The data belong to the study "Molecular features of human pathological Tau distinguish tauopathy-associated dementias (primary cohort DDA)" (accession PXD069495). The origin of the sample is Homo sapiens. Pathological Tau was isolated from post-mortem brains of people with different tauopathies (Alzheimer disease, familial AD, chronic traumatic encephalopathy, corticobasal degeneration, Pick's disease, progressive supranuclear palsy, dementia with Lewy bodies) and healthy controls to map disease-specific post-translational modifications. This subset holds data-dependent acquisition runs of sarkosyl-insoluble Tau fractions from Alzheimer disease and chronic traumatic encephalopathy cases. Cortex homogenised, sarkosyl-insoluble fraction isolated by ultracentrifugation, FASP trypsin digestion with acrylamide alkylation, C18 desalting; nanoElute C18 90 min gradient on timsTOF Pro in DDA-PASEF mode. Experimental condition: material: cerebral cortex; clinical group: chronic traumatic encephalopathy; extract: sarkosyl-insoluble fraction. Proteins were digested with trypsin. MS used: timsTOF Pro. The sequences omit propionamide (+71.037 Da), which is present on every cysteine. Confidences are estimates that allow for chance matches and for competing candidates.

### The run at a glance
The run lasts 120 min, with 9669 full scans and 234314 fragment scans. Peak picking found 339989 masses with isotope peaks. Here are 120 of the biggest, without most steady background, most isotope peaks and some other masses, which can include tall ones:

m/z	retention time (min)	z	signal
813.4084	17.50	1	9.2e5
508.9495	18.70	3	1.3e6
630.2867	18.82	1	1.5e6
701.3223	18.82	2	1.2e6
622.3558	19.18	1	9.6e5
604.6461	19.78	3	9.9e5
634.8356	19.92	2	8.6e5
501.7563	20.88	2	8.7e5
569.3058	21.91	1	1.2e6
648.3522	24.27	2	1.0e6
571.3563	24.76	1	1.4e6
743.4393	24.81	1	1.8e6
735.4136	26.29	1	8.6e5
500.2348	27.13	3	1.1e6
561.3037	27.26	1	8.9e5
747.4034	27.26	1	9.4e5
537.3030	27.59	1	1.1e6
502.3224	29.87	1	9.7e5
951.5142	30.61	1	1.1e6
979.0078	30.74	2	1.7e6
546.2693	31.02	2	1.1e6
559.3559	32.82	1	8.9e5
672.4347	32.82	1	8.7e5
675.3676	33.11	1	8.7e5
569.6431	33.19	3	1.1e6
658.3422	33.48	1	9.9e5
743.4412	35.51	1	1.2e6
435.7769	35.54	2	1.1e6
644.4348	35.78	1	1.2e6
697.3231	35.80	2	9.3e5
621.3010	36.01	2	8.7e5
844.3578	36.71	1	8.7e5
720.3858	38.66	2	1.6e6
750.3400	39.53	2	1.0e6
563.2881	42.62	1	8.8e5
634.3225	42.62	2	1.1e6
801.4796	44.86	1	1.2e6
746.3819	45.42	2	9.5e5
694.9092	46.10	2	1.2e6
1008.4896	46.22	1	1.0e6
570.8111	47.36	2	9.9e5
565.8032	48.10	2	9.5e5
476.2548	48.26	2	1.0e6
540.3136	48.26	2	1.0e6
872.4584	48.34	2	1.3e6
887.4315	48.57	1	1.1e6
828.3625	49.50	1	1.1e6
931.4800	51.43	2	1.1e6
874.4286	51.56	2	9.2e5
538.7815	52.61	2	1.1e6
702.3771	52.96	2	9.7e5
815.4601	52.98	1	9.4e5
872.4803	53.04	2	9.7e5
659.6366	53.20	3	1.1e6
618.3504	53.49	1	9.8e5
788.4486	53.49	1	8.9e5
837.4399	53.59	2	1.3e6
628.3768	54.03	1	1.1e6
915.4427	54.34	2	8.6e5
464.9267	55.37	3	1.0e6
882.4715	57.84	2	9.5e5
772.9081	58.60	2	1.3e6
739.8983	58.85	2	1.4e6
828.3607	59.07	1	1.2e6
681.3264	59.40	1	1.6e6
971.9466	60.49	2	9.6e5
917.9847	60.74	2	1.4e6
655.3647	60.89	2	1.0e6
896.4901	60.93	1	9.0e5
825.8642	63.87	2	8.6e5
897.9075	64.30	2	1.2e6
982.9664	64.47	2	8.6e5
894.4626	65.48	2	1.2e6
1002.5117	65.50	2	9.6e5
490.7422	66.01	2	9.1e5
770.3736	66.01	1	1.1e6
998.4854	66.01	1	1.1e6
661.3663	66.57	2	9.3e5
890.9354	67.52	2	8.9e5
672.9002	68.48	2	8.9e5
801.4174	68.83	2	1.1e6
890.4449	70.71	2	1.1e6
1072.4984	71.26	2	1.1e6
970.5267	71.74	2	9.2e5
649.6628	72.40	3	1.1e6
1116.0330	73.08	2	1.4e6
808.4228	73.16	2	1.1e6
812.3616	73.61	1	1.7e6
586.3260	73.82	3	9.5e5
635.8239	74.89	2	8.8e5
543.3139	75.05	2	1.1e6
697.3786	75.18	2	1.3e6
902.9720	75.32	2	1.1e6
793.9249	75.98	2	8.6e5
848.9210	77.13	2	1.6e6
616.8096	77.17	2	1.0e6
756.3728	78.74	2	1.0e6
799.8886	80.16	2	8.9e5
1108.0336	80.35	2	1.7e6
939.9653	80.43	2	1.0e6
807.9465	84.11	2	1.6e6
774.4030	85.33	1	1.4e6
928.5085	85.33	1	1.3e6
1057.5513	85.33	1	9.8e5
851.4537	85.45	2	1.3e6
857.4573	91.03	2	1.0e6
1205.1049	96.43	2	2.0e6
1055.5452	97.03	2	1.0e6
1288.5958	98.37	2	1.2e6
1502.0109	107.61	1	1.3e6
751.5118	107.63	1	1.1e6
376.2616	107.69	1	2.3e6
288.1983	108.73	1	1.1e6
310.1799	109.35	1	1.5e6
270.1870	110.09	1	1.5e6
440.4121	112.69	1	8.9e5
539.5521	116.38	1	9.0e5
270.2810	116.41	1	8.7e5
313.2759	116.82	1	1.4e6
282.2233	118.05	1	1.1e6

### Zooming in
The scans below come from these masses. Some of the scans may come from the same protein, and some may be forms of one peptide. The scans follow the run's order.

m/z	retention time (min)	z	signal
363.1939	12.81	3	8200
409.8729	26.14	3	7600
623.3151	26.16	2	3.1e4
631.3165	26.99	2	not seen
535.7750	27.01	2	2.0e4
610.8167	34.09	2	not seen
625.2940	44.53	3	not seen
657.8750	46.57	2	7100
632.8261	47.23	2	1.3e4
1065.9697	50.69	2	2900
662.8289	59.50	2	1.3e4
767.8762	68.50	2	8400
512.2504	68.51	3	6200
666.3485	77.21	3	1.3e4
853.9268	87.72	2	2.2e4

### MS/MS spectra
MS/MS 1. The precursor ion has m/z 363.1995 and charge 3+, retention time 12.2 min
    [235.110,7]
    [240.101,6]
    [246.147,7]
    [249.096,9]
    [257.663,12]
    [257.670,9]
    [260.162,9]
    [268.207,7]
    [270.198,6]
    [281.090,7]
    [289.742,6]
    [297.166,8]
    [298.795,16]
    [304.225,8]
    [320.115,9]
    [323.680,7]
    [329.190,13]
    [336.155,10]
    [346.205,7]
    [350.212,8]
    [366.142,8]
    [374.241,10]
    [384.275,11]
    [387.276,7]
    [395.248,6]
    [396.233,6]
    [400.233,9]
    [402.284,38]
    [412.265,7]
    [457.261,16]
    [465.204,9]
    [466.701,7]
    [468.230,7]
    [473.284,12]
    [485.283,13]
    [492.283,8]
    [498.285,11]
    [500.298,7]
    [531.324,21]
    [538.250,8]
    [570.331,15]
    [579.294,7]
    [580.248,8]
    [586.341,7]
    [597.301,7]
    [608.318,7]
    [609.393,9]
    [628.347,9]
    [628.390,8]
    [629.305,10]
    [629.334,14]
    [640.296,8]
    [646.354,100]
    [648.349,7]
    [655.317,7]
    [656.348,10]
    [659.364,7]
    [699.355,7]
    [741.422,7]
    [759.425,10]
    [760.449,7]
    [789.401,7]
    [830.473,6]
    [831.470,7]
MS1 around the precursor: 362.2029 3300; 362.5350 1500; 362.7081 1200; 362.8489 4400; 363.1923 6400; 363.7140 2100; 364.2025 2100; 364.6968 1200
Potential peptides:
1. QEAIDEVKR - 95%
Labelled peaks: 646.354 -> y5 | 402.284 -> y3 | 531.324 -> y4 | 629.334 -> y5-NH3 | 384.275 -> y3-H2O | 759.425 -> y6 | 628.347 -> y5-H2O | 323.680 -> y5^2 | 741.422 -> y6-H2O | 830.473 -> y7 | 240.101 -> b2-H2O

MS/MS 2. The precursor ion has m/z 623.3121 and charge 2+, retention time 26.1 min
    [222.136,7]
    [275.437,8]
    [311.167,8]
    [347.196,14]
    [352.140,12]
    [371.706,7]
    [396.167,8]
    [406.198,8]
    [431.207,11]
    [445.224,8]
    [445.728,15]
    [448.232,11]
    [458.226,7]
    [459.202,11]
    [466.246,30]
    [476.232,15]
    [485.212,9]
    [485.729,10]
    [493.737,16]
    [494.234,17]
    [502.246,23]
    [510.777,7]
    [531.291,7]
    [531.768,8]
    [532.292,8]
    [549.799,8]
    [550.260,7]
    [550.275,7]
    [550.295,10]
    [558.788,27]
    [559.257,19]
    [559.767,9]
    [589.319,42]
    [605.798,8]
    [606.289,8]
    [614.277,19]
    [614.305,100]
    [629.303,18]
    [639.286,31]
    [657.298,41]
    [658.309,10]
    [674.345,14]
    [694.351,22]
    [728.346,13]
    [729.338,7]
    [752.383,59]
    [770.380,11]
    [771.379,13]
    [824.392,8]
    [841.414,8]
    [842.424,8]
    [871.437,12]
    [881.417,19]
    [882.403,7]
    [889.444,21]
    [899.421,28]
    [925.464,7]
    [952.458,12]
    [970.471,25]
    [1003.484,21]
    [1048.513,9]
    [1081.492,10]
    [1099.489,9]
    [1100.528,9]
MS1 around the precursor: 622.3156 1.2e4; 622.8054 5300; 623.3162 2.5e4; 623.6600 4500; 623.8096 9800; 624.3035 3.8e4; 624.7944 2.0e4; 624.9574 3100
Potential peptides:
1. ELNHYLEAEK - 99%
Labelled peaks: 614.305 -> precursor-H2O^2 | 752.383 -> y6 | 589.319 -> y5 | 657.298 -> b5 | 639.286 -> b5-H2O | 899.421 -> b7 | 558.788 -> y9^2 | 970.471 -> b8 | 502.246 -> y8^2 | 889.444 -> y7 | 1003.484 -> y8 | 881.417 -> b7-H2O | 629.303 -> a5 | 494.234 -> b4 | 493.737 -> y8-NH3^2 | 476.232 -> y4 | 347.196 -> y3 | 952.458 -> b8-H2O | 871.437 -> y7-H2O | 770.380 -> b6 | 459.202 -> y4-NH3 | 485.729 -> b8^2 | 1081.492 -> b9-H2O | 1099.489 -> b9 | 445.224 -> y7^2 | 406.198 -> int(YLE) | 550.275 -> y9-NH3^2 | 550.260 -> b9^2 | 882.403 -> b7-NH3 | 458.226 -> y4-H2O

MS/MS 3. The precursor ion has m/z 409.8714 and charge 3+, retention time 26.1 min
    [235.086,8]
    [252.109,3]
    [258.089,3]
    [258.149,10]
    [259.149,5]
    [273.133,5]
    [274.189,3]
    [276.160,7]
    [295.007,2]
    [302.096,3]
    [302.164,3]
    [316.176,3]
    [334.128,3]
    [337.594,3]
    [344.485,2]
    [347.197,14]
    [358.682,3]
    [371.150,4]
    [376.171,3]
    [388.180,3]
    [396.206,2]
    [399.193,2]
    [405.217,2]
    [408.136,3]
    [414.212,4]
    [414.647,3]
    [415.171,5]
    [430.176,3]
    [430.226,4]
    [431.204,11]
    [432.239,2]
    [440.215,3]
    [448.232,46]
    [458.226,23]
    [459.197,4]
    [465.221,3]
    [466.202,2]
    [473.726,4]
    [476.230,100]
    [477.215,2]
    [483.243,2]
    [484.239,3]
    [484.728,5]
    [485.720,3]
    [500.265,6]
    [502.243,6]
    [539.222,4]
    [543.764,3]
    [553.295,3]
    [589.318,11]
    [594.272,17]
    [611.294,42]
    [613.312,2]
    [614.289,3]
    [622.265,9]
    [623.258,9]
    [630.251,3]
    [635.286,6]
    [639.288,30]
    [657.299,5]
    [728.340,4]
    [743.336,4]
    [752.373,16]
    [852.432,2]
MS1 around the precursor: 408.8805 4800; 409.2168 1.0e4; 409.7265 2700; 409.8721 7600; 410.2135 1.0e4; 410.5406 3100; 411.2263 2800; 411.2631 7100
Against scan 2, this peptide measures about 18.02 Da lighter. Shared peaks include that scan's y3, y5 and y8^2. Moved by the same mass: scan 2's b5 to 639.288, b6 to 752.373.
Potential peptides:
1. [-18.0106]-ELNHYLEAEK - 70%
Labelled peaks: 476.230 -> b4 | 448.232 -> a4 | 611.294 -> a5 | 639.288 -> b5 | 458.226 -> y4-H2O | 752.373 -> b6 | 347.197 -> y3 | 589.318 -> y5 | 258.149 -> y2-H2O | 622.265 -> b5-NH3 | 276.160 -> y2 | 502.243 -> y8^2 | 415.171 -> int(NHY) | 459.197 -> b4-NH3 | 414.212 -> int(HYL) | 252.109 -> int(NH)

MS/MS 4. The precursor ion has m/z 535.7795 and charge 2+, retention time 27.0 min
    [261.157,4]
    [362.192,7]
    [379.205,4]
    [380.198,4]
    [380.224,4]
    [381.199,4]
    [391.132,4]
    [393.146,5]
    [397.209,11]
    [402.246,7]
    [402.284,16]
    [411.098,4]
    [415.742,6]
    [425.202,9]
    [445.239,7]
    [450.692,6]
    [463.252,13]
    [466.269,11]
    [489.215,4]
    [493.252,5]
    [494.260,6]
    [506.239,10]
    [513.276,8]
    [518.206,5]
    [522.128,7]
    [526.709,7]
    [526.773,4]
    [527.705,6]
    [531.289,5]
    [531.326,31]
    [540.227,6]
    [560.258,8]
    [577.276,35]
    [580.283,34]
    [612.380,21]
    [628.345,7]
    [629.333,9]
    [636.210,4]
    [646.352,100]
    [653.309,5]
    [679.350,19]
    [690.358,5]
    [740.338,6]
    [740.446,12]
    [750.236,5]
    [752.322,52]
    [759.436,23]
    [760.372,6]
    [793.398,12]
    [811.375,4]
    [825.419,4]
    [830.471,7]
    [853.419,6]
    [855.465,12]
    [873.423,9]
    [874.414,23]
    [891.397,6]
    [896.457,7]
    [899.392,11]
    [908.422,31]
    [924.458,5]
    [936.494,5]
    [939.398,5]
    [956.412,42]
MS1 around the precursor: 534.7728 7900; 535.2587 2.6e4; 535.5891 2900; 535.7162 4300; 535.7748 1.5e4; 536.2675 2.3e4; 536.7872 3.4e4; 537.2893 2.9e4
Against scan 1, this peptide measures about 17.03 Da lighter. Shared peaks include that scan's y3, y4, y5, y6 and y7.
Potential peptides:
1. [-17.0265]-QEAIDEVKR - 99%
Labelled peaks: 646.352 -> y5 | 531.326 -> y4 | 759.436 -> y6 | 402.284 -> y3 | 397.209 -> a4 | 425.202 -> b4 | 629.333 -> y5-NH3 | 628.345 -> y5-H2O | 830.471 -> y7 | 415.742 -> y7^2 | 540.227 -> b5 | 380.224 -> y6^2 | 526.773 -> precursor-H2O^2

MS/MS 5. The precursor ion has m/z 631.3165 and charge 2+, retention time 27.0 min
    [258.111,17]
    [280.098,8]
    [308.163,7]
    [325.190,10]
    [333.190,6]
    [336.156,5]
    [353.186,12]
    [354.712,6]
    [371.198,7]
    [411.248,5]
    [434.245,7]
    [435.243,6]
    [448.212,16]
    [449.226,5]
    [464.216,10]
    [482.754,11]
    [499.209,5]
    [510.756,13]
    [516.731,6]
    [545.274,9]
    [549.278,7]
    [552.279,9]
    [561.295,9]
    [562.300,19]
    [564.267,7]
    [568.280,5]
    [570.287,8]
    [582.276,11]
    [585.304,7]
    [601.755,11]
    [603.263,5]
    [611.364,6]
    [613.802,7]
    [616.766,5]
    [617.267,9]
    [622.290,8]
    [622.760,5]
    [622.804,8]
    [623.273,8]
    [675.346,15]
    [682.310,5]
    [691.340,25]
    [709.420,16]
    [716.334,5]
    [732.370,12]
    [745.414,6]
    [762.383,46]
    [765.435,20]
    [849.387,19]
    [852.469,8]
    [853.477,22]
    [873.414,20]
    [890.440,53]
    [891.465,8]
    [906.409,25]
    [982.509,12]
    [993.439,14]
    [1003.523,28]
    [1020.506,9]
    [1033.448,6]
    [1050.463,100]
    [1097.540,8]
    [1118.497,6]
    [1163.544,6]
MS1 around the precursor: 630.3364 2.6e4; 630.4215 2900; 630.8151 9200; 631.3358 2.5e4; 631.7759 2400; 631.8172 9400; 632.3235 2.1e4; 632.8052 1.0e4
Potential peptides:
1. EQIQAEQCLK isolated at M+1 - 99%
Labelled peaks: 890.440 -> y7 | 762.383 -> y6 | 1003.523 -> y8 | 691.340 -> y5 | 873.414 -> y7-NH3 | 562.300 -> y4 | 258.111 -> b2 | 353.186 -> b3-H2O | 552.279 -> b5-H2O | 545.274 -> y4-NH3 | 570.287 -> b5 | 371.198 -> b3 | 434.245 -> y3 | 682.310 -> b6-NH3

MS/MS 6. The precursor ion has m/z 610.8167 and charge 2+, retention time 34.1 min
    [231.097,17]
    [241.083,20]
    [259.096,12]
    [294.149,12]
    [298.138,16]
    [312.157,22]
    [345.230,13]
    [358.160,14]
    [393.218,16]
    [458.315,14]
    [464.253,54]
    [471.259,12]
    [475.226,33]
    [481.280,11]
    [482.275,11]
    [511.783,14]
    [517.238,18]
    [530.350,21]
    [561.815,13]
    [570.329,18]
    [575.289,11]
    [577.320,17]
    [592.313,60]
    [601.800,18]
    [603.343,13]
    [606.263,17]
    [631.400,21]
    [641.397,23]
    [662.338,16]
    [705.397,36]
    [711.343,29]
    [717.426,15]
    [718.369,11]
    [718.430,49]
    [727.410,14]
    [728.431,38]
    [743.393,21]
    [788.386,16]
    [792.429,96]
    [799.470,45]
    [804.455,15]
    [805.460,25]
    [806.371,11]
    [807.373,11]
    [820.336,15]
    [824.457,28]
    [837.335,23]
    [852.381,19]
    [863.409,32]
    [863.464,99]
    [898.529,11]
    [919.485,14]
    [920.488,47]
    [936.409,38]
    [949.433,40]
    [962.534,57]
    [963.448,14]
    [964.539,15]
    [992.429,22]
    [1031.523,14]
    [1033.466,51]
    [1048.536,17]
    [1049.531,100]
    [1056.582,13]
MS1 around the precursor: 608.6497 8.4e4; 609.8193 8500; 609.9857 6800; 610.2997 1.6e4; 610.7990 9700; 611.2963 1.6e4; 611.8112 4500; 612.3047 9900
Potential peptides:
1. EEVASLQAVM[+15.9949]K - 99%
Labelled peaks: 863.464 -> y8 | 792.429 -> y7 | 592.313 -> y5 | 962.534 -> y9 | 464.253 -> y4 | 799.470 -> y8-CH4SO | 728.431 -> y7-CH4SO | 705.397 -> y6 | 641.397 -> y6-CH4SO | 241.083 -> b2-H2O | 231.097 -> a2 | 393.218 -> y3 | 358.160 -> b3 | 294.149 -> y2 | 259.096 -> b2 | 575.289 -> y5-NH3

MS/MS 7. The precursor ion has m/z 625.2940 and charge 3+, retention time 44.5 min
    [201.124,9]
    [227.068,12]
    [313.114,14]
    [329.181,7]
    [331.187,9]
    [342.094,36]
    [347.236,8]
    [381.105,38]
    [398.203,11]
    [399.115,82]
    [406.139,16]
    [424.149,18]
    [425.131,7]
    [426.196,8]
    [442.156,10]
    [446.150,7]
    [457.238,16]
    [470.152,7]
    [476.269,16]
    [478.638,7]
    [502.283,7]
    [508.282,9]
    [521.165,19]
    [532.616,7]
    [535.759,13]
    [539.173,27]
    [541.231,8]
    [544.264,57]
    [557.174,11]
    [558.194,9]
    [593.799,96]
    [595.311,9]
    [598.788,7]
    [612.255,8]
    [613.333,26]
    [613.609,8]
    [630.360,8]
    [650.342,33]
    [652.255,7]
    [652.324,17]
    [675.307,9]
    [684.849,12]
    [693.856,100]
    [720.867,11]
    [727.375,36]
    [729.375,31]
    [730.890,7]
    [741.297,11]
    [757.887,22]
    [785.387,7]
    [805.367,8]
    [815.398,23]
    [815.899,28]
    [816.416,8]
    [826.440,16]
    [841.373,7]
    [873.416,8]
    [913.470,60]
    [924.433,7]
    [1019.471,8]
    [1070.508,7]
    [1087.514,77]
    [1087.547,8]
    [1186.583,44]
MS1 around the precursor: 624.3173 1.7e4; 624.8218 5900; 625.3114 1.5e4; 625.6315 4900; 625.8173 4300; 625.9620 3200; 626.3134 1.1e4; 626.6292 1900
Potential peptides:
1. EDDGASIVCSVNHESLK - 99%
Labelled peaks: 693.856 -> y12^2 | 593.799 -> y10^2 | 399.115 -> b4-H2O | 1087.514 -> y9 | 913.470 -> y8 | 544.264 -> y9^2 | 1186.583 -> y10 | 727.375 -> y6 | 342.094 -> b3-H2O | 650.342 -> y11^2 | 729.375 -> y13^2 | 815.899 -> y15^2 13C | 613.333 -> y5 | 815.398 -> y15^2 | 757.887 -> y14^2 | 826.440 -> y7 | 476.269 -> y4 | 457.238 -> y8^2 | 535.759 -> y9-NH3^2 | 684.849 -> y12-H2O^2 | 227.068 -> b2-H2O | 720.867 -> y13-NH3^2 | 201.124 -> int(SI) | 595.311 -> y5-H2O | 1070.508 -> y9-NH3 | 329.181 -> int(GASI) | 470.152 -> b5-H2O

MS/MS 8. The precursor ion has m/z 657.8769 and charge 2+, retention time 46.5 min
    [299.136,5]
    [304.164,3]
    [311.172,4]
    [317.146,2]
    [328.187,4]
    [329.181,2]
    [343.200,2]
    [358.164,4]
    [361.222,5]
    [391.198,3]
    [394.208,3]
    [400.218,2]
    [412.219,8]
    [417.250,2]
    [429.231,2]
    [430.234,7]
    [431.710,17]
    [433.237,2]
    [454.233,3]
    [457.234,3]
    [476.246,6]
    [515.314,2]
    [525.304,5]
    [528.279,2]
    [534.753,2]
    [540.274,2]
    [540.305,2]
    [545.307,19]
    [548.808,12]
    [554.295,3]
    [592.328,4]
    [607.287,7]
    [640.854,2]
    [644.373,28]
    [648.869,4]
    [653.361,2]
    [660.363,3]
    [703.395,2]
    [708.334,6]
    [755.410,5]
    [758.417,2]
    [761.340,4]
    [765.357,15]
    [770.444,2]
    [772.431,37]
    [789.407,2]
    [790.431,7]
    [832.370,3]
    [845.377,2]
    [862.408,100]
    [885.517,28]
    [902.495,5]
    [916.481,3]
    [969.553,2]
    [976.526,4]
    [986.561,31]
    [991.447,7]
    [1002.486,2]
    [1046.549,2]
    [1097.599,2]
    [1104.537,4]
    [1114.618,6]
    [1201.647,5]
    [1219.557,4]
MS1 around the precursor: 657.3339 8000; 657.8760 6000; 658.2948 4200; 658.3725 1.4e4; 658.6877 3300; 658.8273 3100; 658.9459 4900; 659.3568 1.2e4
Potential peptides:
1. LSQTLQVQLER - 99%
Labelled peaks: 772.431 -> y6 | 986.561 -> y8 | 644.373 -> y5 | 885.517 -> y7 | 545.307 -> y4 | 548.808 -> y9-H2O^2 | 412.219 -> b4-H2O | 430.234 -> b4 | 1114.618 -> y9 | 525.304 -> b5-H2O | 755.410 -> y6-NH3 | 299.136 -> int(SQT-H2O) | 1201.647 -> y10 | 311.172 -> b3-H2O | 592.328 -> y10-H2O^2 | 648.869 -> precursor-H2O^2 | 304.164 -> y2 | 969.553 -> y8-NH3 | 770.444 -> b7 | 417.250 -> y3 | 653.361 -> b6-H2O | 1097.599 -> y9-NH3 | 317.146 -> int(SQT) | 528.279 -> y4-NH3 | 400.218 -> y3-NH3 | 343.200 -> int(QTL) | 329.181 -> b3

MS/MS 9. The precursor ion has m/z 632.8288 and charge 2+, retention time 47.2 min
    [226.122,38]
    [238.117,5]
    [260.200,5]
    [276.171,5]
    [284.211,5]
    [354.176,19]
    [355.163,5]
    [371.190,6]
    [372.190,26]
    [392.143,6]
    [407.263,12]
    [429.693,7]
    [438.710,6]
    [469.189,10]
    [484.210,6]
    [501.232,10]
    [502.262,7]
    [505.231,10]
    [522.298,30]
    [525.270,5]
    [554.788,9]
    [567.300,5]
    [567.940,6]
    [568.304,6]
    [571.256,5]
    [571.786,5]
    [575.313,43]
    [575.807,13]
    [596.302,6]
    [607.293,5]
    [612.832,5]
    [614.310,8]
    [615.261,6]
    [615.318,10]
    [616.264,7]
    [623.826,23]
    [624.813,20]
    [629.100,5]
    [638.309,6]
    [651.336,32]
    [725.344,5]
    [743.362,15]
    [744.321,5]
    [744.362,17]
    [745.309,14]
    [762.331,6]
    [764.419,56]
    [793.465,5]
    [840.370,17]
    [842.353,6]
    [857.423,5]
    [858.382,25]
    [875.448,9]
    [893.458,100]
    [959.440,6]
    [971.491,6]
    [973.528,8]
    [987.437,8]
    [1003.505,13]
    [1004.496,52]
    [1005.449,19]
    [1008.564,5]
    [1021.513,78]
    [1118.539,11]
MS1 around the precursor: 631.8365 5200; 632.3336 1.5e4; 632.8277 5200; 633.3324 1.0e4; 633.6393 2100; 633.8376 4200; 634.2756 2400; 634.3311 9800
Potential peptides:
1. DKQELEDFIK - 99%
Labelled peaks: 893.458 -> y7 | 1021.513 -> y8 | 764.419 -> y6 | 1004.496 -> y8-NH3 | 575.313 -> y9^2 | 226.122 -> b2-H2O | 651.336 -> y5 | 522.298 -> y4 | 372.190 -> b3 | 858.382 -> b7 | 623.826 -> precursor-H2O^2 | 1005.449 -> b8 | 354.176 -> b3-H2O | 840.370 -> b7-H2O | 743.362 -> b6 | 1003.505 -> y8-H2O | 407.263 -> y3 | 1118.539 -> b9 | 501.232 -> b4 | 505.231 -> int(LEDF) | 875.448 -> y7-H2O | 614.310 -> b5 | 987.437 -> b8-H2O | 429.693 -> b7^2 | 502.262 -> y8-H2O^2 | 484.210 -> b4-NH3 | 392.143 -> int(EDF) | 371.190 -> int(QEL) | 596.302 -> b5-H2O | 260.200 -> y2 | 355.163 -> b3-NH3 | 725.344 -> b6-H2O

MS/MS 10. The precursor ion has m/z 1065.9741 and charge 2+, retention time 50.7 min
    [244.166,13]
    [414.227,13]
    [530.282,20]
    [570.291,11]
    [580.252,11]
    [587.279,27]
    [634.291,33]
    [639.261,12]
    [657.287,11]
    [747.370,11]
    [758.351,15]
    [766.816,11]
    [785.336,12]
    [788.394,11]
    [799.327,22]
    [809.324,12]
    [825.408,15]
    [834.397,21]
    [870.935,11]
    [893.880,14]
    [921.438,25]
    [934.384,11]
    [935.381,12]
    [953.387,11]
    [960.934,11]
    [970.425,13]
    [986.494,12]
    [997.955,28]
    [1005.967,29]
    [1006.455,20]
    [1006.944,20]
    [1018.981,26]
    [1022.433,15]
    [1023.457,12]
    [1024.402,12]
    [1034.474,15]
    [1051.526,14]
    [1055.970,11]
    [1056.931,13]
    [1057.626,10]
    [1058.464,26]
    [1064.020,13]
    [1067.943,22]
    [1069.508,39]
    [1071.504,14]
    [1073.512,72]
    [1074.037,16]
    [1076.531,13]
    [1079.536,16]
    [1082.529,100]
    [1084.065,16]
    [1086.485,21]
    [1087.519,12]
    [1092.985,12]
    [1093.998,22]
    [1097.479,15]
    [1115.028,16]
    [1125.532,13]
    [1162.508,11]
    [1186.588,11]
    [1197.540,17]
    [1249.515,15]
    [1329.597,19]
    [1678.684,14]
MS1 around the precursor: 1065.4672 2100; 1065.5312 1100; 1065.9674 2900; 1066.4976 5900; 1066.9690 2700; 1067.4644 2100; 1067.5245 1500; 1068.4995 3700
Potential peptides:
1. SVASNQSEMEFSSLQDM[+15.9949]PK - 99%
Labelled peaks: 634.291 -> y5 | 587.279 -> b6 | 921.438 -> y8 | 834.397 -> y7 | 1197.540 -> y10 | 1022.433 -> y18^2 | 893.880 -> y15^2 | 244.166 -> y2 | 785.336 -> b8-H2O | 935.381 -> b9 13C | 747.370 -> y6 | 657.287 -> b7-NH3 | 934.384 -> b9

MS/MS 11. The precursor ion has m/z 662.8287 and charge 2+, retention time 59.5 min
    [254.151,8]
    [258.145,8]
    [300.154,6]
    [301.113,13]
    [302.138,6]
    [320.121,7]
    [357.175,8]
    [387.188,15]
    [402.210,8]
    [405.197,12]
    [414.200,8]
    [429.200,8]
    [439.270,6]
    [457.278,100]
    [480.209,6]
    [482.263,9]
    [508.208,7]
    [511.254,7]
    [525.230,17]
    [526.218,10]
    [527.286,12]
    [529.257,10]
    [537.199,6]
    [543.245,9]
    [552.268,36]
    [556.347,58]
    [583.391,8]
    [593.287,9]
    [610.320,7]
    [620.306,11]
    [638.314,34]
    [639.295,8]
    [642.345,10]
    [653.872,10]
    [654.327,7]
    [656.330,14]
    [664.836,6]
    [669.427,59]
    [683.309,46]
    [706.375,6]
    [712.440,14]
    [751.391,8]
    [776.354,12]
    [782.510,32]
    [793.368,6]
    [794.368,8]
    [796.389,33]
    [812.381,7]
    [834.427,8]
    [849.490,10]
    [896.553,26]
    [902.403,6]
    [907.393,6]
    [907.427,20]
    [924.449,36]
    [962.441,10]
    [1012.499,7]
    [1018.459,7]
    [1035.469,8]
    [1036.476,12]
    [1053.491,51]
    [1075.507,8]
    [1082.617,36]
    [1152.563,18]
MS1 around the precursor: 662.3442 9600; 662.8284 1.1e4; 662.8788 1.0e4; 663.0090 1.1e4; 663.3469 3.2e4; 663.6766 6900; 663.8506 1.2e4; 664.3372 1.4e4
Potential peptides:
1. ATVEQLMFEEK - 99%
Labelled peaks: 1053.491 -> y8 | 683.309 -> y5 | 552.268 -> y4 | 924.449 -> y7 | 796.389 -> y6 | 907.427 -> y7-NH3 | 1152.563 -> y9 | 387.188 -> y3-H2O | 1036.476 -> y8-NH3 | 405.197 -> y3 | 529.257 -> b5 | 642.345 -> b6 | 254.151 -> b3-H2O | 1035.469 -> y8-H2O | 258.145 -> y2-H2O | 357.175 -> int(VEQ) | 511.254 -> b5-H2O | 537.199 -> int(MFEE)

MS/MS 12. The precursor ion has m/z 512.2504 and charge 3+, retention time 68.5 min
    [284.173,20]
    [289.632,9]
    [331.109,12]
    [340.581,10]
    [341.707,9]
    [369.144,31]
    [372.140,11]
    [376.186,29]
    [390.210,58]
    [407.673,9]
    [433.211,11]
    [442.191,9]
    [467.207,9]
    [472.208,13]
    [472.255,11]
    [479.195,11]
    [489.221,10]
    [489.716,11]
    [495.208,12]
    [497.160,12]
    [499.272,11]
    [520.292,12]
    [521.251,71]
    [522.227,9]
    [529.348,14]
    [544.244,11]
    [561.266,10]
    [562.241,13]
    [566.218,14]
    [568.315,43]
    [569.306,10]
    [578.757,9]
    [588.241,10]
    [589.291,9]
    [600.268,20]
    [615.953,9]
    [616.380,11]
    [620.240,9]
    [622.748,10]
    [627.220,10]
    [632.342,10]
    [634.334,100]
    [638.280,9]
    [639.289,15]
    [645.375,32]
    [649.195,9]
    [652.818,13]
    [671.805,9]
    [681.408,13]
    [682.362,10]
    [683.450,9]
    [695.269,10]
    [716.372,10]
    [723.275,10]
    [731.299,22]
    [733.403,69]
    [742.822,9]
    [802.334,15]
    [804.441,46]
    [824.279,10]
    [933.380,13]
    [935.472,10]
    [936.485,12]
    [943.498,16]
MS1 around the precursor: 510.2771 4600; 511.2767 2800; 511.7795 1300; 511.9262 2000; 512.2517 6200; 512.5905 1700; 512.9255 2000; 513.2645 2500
Potential peptides:
1. DVQEQMAVLMQSR - 99%
Labelled peaks: 634.334 -> y5 | 521.251 -> y4 | 733.403 -> y6 | 390.210 -> y3 | 804.441 -> y7 | 731.299 -> b6 | 600.268 -> b5 | 802.334 -> b7 | 472.208 -> b4 | 716.372 -> y6-NH3 | 935.472 -> y8

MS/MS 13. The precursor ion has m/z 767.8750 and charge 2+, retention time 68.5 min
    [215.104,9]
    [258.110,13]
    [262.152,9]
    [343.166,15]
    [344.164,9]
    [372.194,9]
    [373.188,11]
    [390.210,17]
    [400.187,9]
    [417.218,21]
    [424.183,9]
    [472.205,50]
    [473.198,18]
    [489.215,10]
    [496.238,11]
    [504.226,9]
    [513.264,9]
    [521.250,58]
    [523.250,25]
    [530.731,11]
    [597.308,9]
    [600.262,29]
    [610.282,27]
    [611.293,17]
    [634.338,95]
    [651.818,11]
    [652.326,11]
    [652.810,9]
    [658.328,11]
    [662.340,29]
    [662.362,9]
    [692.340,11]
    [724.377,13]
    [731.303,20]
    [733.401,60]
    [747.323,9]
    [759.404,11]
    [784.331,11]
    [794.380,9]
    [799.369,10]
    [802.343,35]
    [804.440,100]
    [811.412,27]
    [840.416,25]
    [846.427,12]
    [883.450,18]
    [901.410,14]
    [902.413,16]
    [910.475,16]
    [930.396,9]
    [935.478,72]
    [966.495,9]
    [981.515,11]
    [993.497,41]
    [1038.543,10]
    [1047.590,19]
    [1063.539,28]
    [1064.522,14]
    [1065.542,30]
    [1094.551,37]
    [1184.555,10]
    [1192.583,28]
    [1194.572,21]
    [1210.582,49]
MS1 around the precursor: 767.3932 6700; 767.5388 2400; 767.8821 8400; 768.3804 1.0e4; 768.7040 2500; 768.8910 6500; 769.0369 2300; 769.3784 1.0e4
The same neutral mass as scan 12, in a different charge state and at about the same time. Shared peaks include scan 12's b6, b7, y3, y4, y5, y6, y7 and y8.
Potential peptides:
1. DVQEQMAVLMQSR - 99%
Labelled peaks: 804.440 -> y7 | 634.338 -> y5 | 935.478 -> y8 | 733.401 -> y6 | 521.250 -> y4 | 472.205 -> b4 | 802.343 -> b7 | 600.262 -> b5 | 1063.539 -> y9 | 1192.583 -> y10 | 731.303 -> b6 | 390.210 -> y3 | 343.166 -> b3 | 901.410 -> b8 | 258.110 -> int(QE) | 651.818 -> y11-H2O^2 | 784.331 -> b7-H2O | 373.188 -> y3-NH3 | 504.226 -> y4-NH3 | 215.104 -> b2 | 262.152 -> y2 | 372.194 -> y3-H2O

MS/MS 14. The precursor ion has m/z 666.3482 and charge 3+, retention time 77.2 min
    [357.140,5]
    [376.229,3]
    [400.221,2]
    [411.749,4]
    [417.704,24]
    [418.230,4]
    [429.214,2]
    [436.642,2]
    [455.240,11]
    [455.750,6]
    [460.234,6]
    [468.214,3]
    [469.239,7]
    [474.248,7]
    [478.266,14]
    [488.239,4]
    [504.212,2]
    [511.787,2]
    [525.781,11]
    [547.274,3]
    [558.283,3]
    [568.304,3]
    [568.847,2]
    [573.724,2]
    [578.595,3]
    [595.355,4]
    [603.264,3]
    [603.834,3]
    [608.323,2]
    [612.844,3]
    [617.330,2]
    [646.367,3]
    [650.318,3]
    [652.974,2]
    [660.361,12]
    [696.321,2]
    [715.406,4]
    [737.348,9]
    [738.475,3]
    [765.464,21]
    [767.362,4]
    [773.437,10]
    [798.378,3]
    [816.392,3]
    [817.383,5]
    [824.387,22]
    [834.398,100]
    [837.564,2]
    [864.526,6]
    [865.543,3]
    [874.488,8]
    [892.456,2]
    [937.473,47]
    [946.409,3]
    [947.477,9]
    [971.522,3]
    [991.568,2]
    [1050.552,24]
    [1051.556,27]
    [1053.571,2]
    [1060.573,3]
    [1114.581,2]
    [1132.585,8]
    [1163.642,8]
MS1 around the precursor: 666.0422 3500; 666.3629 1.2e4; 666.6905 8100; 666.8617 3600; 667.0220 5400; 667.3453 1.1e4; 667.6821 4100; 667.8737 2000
Potential peptides:
1. GSVHSLDAGLLLPSGDPFSK - 99%
Labelled peaks: 834.398 -> y8 | 937.473 -> b10 | 1051.556 -> b11 13C | 417.704 -> y8^2 | 1050.552 -> b11 | 824.387 -> b9 | 478.266 -> y4 | 525.781 -> b11^2 | 947.477 -> y9 | 737.348 -> y7 | 1163.642 -> b12 | 469.239 -> b10^2 | 474.248 -> y9^2 | 460.234 -> b10-H2O^2 | 817.383 -> y8-NH3 | 357.140 -> int(PSGD) | 767.362 -> b8 | 650.318 -> y6 | 816.392 -> y8-H2O | 468.214 -> b5 | 1060.573 -> y10 | 696.321 -> b7

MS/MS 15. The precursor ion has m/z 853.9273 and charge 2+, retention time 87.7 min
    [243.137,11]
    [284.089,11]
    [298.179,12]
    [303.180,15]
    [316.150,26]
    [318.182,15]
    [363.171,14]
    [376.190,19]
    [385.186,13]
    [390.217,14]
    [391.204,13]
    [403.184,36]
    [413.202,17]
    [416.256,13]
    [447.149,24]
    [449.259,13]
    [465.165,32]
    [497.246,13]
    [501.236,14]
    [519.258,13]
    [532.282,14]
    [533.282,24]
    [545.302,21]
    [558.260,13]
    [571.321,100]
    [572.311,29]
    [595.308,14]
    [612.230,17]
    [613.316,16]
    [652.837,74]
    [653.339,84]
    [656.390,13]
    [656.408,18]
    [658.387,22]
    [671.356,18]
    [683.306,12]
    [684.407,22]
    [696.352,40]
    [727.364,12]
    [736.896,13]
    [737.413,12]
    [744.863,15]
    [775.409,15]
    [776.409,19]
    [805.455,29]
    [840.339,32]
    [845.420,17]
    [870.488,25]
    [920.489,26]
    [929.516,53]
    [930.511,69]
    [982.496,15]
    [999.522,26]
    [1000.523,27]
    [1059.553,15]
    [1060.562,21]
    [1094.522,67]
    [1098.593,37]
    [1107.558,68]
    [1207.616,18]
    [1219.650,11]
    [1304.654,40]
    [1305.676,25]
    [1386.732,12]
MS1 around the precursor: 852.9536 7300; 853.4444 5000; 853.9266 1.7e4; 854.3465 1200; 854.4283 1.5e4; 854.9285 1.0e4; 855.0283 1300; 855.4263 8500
Potential peptides:
1. TVDSPICDFLELQR - 99%
Labelled peaks: 653.339 -> y10^2 13C | 652.837 -> y10^2 | 1094.522 -> y8 | 1304.654 -> y10 | 696.352 -> y11^2 | 403.184 -> b4 | 805.455 -> y6 | 920.489 -> y7 | 316.150 -> b3 | 658.387 -> y5 | 545.302 -> y4 | 1207.616 -> y9 | 845.420 -> precursor-NH3^2 | 413.202 -> int(DSPI) | 613.316 -> b6 | 303.180 -> y2 | 744.863 -> y12-H2O^2 | 595.308 -> b6-H2O | 416.256 -> y3

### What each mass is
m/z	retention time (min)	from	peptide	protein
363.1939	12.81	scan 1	QEAIDEVKR	RABEP1
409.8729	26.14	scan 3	[-18.0106]-ELNHYLEAEK (uncertain)	RABEP1, if the peptide is right
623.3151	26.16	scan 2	ELNHYLEAEK	RABEP1
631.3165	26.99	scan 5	EQIQAEQCLK isolated at M+1	RABEP1
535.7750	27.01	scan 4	[-17.0265]-QEAIDEVKR	RABEP1
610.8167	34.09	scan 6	EEVASLQAVM[+15.9949]K	RABEP1
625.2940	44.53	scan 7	EDDGASIVCSVNHESLK	CADM3
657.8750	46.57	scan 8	LSQTLQVQLER	RABEP1
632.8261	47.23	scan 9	DKQELEDFIK	RABEP1
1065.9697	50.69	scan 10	SVASNQSEMEFSSLQDM[+15.9949]PK	CCAR2
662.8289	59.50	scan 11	ATVEQLMFEEK	RABEP1
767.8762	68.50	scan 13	DVQEQMAVLMQSR	RABEP1
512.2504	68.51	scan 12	DVQEQMAVLMQSR	RABEP1
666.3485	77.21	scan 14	GSVHSLDAGLLLPSGDPFSK	RABEP1
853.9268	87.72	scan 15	TVDSPICDFLELQR	CCAR2

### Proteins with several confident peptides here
- Scans 1, 2, 4, 5, 6, 8, 9, 11, 12, 13 and 14: 9 peptides of Rab GTPase-binding effector protein 1 (RABEP1, Q15276). These scans cover residues 100-108, 112-122, 219-228, 373-392, 577-586, 623-635, 711-720, 791-801 and 824-834 of its 862 residues. Scan 3 may belong here too.
- Scans 10 and 15: 2 peptides of Cell cycle and apoptosis regulator protein 2 (CCAR2, Q8N163). These scans cover residues 232-245 and 675-693 of its 923 residues.